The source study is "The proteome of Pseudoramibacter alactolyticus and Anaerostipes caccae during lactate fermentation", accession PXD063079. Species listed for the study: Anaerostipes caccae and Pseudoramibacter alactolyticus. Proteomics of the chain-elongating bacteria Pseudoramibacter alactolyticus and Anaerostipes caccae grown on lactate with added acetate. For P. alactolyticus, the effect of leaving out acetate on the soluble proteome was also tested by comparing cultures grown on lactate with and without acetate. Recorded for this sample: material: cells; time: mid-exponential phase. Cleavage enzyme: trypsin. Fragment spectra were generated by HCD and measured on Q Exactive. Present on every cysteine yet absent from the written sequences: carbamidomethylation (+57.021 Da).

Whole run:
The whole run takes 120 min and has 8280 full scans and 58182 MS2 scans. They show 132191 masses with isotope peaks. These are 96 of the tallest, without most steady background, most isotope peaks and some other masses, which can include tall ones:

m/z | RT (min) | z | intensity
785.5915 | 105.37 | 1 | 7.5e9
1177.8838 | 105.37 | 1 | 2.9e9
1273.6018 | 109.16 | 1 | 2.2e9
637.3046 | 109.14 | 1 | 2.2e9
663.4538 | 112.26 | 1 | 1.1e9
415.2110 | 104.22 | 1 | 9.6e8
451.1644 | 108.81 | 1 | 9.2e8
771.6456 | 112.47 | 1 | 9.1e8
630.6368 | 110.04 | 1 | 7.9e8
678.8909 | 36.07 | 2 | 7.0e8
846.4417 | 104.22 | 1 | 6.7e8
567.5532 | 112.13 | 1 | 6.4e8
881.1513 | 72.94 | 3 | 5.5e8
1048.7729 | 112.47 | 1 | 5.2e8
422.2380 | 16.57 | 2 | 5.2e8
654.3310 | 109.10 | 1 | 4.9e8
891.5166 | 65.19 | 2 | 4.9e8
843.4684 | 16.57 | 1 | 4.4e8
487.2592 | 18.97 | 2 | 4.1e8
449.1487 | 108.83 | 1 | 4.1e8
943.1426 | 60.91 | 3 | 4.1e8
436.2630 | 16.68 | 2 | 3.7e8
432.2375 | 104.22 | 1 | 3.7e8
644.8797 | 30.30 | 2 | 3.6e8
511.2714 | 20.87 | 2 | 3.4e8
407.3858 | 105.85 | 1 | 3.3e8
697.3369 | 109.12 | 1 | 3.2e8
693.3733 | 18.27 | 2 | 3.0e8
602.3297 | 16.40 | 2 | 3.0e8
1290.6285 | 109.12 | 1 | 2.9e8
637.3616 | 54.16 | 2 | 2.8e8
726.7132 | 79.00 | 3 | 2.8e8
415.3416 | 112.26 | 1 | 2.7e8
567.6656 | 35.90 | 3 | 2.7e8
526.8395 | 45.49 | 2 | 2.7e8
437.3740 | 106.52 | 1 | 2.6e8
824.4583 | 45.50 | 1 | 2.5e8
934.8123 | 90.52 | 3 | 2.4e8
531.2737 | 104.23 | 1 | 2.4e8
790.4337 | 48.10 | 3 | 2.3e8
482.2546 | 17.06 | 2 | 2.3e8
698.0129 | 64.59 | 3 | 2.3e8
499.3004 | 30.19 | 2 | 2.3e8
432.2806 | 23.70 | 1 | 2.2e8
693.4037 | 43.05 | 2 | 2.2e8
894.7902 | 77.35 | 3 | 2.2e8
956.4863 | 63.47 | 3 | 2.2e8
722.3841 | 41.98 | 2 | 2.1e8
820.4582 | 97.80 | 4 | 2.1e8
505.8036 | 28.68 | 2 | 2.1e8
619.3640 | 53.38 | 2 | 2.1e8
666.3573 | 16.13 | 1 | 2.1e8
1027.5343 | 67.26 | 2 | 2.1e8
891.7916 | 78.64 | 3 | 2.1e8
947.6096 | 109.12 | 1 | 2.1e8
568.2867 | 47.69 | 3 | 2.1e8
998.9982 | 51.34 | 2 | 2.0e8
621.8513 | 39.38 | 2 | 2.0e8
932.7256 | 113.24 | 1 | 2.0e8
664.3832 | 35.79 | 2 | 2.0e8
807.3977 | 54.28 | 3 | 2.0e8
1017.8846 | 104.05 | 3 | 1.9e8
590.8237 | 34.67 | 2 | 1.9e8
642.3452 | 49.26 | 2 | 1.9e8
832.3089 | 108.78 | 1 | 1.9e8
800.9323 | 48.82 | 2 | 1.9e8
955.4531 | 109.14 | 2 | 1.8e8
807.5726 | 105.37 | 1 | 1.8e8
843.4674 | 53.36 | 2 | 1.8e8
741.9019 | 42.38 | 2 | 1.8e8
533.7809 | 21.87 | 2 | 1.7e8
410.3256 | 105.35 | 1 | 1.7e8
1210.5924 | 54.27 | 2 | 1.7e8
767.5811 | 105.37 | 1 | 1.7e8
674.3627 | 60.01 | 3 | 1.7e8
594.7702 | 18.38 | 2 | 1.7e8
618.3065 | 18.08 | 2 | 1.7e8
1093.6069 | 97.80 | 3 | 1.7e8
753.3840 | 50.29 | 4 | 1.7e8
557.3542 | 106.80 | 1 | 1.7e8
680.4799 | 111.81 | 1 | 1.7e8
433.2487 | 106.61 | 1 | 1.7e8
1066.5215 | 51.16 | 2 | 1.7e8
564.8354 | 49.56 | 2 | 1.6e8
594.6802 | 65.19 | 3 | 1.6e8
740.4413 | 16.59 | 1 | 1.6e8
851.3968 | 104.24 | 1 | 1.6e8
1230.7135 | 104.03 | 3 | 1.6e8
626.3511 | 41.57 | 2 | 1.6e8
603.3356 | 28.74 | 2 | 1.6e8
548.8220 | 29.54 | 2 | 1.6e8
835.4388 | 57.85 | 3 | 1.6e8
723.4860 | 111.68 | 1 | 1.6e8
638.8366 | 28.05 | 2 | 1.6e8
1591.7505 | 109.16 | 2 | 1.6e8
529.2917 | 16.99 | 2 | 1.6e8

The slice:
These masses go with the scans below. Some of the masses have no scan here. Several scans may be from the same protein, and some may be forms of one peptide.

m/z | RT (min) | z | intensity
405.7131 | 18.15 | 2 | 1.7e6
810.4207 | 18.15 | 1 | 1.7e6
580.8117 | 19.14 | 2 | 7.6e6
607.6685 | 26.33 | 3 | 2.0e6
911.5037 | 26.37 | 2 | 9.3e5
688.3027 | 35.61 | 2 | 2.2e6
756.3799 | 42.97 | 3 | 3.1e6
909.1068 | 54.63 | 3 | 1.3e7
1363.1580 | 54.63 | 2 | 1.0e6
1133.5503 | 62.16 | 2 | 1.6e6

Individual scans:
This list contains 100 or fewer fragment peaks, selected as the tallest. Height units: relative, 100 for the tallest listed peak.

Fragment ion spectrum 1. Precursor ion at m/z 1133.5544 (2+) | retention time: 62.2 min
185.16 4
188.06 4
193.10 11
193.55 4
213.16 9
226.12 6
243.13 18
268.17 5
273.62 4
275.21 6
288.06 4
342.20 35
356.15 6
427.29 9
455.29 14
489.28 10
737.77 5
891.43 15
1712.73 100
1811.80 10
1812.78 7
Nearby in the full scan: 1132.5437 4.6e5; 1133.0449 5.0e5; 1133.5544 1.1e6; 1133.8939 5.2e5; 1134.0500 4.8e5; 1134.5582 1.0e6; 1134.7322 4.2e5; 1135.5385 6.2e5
Likeliest peptide: LEVLVPEEYMGDVMGDINSR
Assignment confidence: 0.90
Marked peaks: y4 (489.28), y8 (891.43), y15 (1712.73), y16 (1811.80), b2 (243.13), b3 (342.20), b4 (455.29), a4 (427.29), internal VL-CO (185.16), internal VL (213.16), internal PEE (356.15)

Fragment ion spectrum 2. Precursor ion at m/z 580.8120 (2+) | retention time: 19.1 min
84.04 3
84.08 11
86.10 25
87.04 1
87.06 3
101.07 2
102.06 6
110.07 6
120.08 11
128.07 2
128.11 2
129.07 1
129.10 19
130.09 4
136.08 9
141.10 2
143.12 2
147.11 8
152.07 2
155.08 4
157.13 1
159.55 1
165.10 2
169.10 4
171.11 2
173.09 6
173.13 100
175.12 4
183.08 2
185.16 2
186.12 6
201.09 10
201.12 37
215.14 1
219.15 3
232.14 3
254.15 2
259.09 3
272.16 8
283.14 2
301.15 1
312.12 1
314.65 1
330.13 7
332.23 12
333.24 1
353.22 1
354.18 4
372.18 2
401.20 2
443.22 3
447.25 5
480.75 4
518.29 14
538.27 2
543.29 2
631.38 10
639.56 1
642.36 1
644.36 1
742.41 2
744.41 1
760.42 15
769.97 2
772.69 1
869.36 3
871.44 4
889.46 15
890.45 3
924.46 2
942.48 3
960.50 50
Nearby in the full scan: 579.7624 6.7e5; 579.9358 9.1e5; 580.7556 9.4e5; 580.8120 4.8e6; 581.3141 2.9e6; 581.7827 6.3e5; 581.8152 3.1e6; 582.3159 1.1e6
Likeliest peptide: SIAEEIADGKK
Assignment confidence: 0.99
Marked peaks: y1 (147.11), y3 (332.23), y4 (447.25), y5 (518.29), y6 (631.38), y7 (760.42), y8 (889.46), y9 (960.50), y9++ (480.75), b2 (201.12), b3 (272.16), b4 (401.20), y1-H2O (129.10), y1-NH3 (130.09), y7-H2O (742.41), y8-H2O (871.44), b3-H2O (254.15), a2 (173.13), internal AE-CO (173.09), internal AE-H2O (183.08), internal GK (186.12), internal AE (201.09), internal EE (259.09), internal DGK (301.15), internal AEE-H2O (312.12), internal AEE (330.13), internal IAEE (443.22), immonium E-H2O (84.04), immonium K-NH3 (84.08), immonium L/I (86.10), immonium E (102.06)

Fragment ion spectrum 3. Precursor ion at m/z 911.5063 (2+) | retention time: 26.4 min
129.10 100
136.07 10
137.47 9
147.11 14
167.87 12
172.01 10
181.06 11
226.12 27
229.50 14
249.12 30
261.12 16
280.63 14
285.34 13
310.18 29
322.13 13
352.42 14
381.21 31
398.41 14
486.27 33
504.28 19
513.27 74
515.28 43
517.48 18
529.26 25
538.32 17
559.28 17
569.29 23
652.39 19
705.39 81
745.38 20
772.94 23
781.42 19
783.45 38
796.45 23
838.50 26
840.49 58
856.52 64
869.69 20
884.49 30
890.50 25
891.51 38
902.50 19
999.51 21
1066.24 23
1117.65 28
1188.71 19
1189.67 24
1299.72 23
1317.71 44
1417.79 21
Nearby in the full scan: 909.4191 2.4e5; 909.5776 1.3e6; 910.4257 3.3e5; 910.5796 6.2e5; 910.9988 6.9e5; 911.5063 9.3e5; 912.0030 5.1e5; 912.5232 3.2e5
Likeliest peptide: EFKVEANIGKPQVAYK via the M+1 peak
Assignment confidence: 0.99
Marked peaks: y1 (147.11), y2 (310.18), y3 (381.21), y6 (705.39), y8 (890.50), y10 (1117.65), y12 (1317.71), y14++ (772.94), b4 (504.28), y1-H2O (129.10), y12-H2O (1299.72), b4-H2O (486.27), a2 (249.12), internal PQVAY (559.28), immonium Y (136.07), y8 isotope (891.51)

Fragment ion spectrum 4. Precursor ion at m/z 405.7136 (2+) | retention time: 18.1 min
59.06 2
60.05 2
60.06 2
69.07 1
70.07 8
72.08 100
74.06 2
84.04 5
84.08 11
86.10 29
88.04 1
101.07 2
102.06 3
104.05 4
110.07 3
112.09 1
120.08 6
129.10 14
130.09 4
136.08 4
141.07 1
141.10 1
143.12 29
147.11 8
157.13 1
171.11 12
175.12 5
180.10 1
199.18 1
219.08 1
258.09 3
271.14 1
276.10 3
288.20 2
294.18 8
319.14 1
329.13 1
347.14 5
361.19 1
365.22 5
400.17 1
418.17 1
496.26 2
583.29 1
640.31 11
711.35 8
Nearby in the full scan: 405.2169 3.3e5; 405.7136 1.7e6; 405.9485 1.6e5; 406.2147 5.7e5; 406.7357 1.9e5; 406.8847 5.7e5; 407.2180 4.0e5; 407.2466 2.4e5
Likeliest peptide: VAGSMAFK
Assignment confidence: 0.99
Marked peaks: y1 (147.11), y2 (294.18), y3 (365.22), y4 (496.26), y5 (583.29), y6 (640.31), y7 (711.35), b2 (171.11), y1-H2O (129.10), y1-NH3 (130.09), a2 (143.12), internal SM (219.08), internal GSM-H2O (258.09), internal GSM (276.10), internal AGSM (347.14), immonium S (60.05), immonium V (72.08), immonium K-NH3 (84.08), immonium M (104.05), immonium F (120.08)

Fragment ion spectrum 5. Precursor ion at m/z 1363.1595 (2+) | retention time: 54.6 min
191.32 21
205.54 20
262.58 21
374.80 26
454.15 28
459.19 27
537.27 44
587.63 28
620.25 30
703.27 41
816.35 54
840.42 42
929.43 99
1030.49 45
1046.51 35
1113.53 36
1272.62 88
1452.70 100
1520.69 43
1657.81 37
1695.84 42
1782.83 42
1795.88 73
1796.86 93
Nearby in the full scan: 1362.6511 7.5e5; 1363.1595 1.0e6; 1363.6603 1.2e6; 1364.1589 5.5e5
Likeliest peptide: GQYGHCLITLEPLESGEGFVFENK via the M+1 peak
Assignment confidence: 0.90
Marked peaks: y4 (537.27), y7 (840.42), y10 (1113.53), y13 (1452.70), y16 (1795.88), b6 (703.27), b7 (816.35), b8 (929.43), b9 (1030.49), b11 (1272.62)

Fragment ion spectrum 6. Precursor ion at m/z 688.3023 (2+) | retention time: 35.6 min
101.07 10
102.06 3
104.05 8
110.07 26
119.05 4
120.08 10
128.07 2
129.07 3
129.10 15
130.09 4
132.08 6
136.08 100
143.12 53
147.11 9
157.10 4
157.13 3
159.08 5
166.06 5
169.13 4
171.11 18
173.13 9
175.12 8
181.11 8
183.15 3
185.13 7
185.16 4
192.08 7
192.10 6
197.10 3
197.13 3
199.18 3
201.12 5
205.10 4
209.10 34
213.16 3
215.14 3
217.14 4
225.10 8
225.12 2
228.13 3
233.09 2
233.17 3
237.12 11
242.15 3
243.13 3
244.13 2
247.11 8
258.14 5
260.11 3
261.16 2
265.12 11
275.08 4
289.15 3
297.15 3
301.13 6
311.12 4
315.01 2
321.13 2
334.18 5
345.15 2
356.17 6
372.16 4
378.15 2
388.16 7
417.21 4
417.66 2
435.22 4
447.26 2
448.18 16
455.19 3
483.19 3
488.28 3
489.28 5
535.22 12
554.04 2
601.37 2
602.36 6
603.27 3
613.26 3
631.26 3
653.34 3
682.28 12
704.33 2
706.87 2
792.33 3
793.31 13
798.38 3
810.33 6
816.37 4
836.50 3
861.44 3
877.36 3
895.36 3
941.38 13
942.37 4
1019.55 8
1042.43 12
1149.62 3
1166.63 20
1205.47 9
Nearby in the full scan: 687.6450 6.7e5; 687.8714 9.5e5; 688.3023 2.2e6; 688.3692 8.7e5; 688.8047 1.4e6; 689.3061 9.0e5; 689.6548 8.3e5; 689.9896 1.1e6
Likeliest peptide: GIYTMQFSHYE
Assignment confidence: 0.99
Marked peaks: y2 (311.12), y3 (448.18), y4 (535.22), y5 (682.28), y6 (810.33), y7 (941.38), y8 (1042.43), y9 (1205.47), b2 (171.11), b3 (334.18), b4 (435.22), y6-H2O (792.33), y6-NH3 (793.31), b4-H2O (417.21), a2 (143.12), internal SH-CO (197.10), internal TM-CO (205.10), internal SH (225.10), internal TM (233.09), internal YT-CO (237.12), internal YT-H2O (247.11), internal MQ (260.11), internal YT (265.12), internal HY (301.13), internal FSH (372.16), internal SHY (388.16), immonium Q (101.07), immonium E (102.06), immonium M (104.05), immonium H (110.07), immonium F (120.08), immonium Y (136.08)

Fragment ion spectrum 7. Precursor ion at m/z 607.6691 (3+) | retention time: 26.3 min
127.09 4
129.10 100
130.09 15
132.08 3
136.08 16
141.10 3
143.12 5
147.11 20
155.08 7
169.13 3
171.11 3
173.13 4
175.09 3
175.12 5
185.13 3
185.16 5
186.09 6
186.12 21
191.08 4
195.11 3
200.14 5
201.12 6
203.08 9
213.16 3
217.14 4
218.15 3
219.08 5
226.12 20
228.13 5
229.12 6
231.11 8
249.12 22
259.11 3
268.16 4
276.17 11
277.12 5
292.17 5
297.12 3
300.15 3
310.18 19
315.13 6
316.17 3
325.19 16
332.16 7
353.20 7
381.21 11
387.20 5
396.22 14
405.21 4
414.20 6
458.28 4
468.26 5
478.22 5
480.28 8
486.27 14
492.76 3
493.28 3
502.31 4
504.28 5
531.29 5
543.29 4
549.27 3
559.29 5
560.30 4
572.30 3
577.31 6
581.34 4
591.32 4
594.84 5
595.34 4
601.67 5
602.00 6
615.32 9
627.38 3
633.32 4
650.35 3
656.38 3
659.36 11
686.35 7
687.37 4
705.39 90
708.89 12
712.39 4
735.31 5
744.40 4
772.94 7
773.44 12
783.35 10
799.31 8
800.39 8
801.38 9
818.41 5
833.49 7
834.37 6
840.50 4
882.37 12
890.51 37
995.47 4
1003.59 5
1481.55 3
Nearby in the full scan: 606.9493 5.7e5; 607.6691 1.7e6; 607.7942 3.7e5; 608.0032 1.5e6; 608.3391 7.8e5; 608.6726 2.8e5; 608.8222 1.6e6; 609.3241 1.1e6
Likeliest peptide: EFKVEANIGKPQVAYK
Assignment confidence: 0.99
Marked peaks: y1 (147.11), y2 (310.18), y3 (381.21), y4 (480.28), y6 (705.39), y6++ (353.20), y7 (833.49), y8 (890.51), y9 (1003.59), y9++ (502.31), y11++ (594.84), y12++ (659.36), y13++ (708.89), y14++ (772.94), b2 (277.12), b3 (405.21), b4 (504.28), b5 (633.32), b7 (818.41), y1-H2O (129.10), y1-NH3 (130.09), y2-H2O (292.17), y5-NH3 (591.32), y12-H2O++ (650.35), b2-H2O (259.11), b3-H2O (387.20), b4-H2O (486.27), b5-H2O (615.32), b6-H2O (686.35), b7-H2O (800.39), b7-NH3 (801.38), b13-NH3++ (712.39), a2 (249.12), p-H2O+++ (601.67), p-NH3+++ (602.00), internal IG-CO (143.12), internal IG (171.11), internal AN (186.09), internal GK (186.12), internal NI-CO (200.14), internal VE-CO (201.12), internal PQ (226.12), internal NI (228.13), internal VE (229.12), internal EAN-H2O (297.12), internal VEA (300.15), internal EAN (315.13), internal PQV (325.19), internal PQVA (396.22), internal VEAN (414.20), internal PQVAY (559.29), immonium Y (136.08), y14++ isotope (773.44)

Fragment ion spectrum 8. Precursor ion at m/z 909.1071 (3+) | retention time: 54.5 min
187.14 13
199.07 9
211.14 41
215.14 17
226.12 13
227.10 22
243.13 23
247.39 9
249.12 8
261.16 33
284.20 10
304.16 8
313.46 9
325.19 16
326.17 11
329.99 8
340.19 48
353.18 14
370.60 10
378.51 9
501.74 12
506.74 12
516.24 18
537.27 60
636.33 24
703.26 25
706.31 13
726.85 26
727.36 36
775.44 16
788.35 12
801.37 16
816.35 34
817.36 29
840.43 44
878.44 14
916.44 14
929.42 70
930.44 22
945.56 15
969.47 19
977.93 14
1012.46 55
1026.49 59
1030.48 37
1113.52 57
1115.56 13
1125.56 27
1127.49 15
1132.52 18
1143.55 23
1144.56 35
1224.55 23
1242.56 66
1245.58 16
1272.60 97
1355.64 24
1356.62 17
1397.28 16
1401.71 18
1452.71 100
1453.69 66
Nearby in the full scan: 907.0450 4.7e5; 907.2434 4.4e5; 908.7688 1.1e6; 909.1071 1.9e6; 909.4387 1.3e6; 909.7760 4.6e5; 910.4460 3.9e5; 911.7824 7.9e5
Likeliest peptide: GQYGHCLITLEPLESGEGFVFENK via the M+1 peak
Assignment confidence: 0.99
Marked peaks: y2 (261.16), y4 (537.27), y5 (636.33), y7 (840.43), y8 (969.47), y9 (1026.49), y10 (1113.52), y11 (1242.56), y12 (1355.64), y13 (1452.71), y13++ (726.85), b6 (703.26), b7 (816.35), b8 (929.42), b9 (1030.48), b10 (1143.55), b11 (1272.60), y11-H2O (1224.55), b9-H2O (1012.46), b9-H2O++ (506.74), b10-H2O (1125.56), a7 (788.35), internal IT-CO (187.14), internal PL (211.14), internal IT (215.14), internal EP (227.10), internal LE (243.13), internal LEP (340.19), y13++ isotope (727.36), b10 isotope (1144.56)

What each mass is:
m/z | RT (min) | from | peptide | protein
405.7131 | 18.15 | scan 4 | VAGSMAFK | fusA
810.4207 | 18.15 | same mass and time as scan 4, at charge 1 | VAGSMAFK | fusA
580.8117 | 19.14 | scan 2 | SIAEEIADGKK | fusA
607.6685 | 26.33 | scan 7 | EFKVEANIGKPQVAYK | fusA
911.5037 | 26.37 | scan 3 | EFKVEANIGKPQVAYK via the M+1 peak | fusA
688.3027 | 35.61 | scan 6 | GIYTMQFSHYE | fusA
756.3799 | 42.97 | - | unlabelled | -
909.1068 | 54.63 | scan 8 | GQYGHCLITLEPLESGEGFVFENK via the M+1 peak | fusA
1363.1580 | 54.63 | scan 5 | GQYGHCLITLEPLESGEGFVFENK via the M+1 peak | fusA
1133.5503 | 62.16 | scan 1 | LEVLVPEEYMGDVMGDINSR | fusA

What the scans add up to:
- Scans 1, 2, 3, 4, 5, 6, 7 and 8: 6 peptides of Elongation factor G (fusA, E6MHN5). These scans cover residues 467-482, 503-526, 582-589, 606-625, 666-676 and 681-691 of its 691 residues.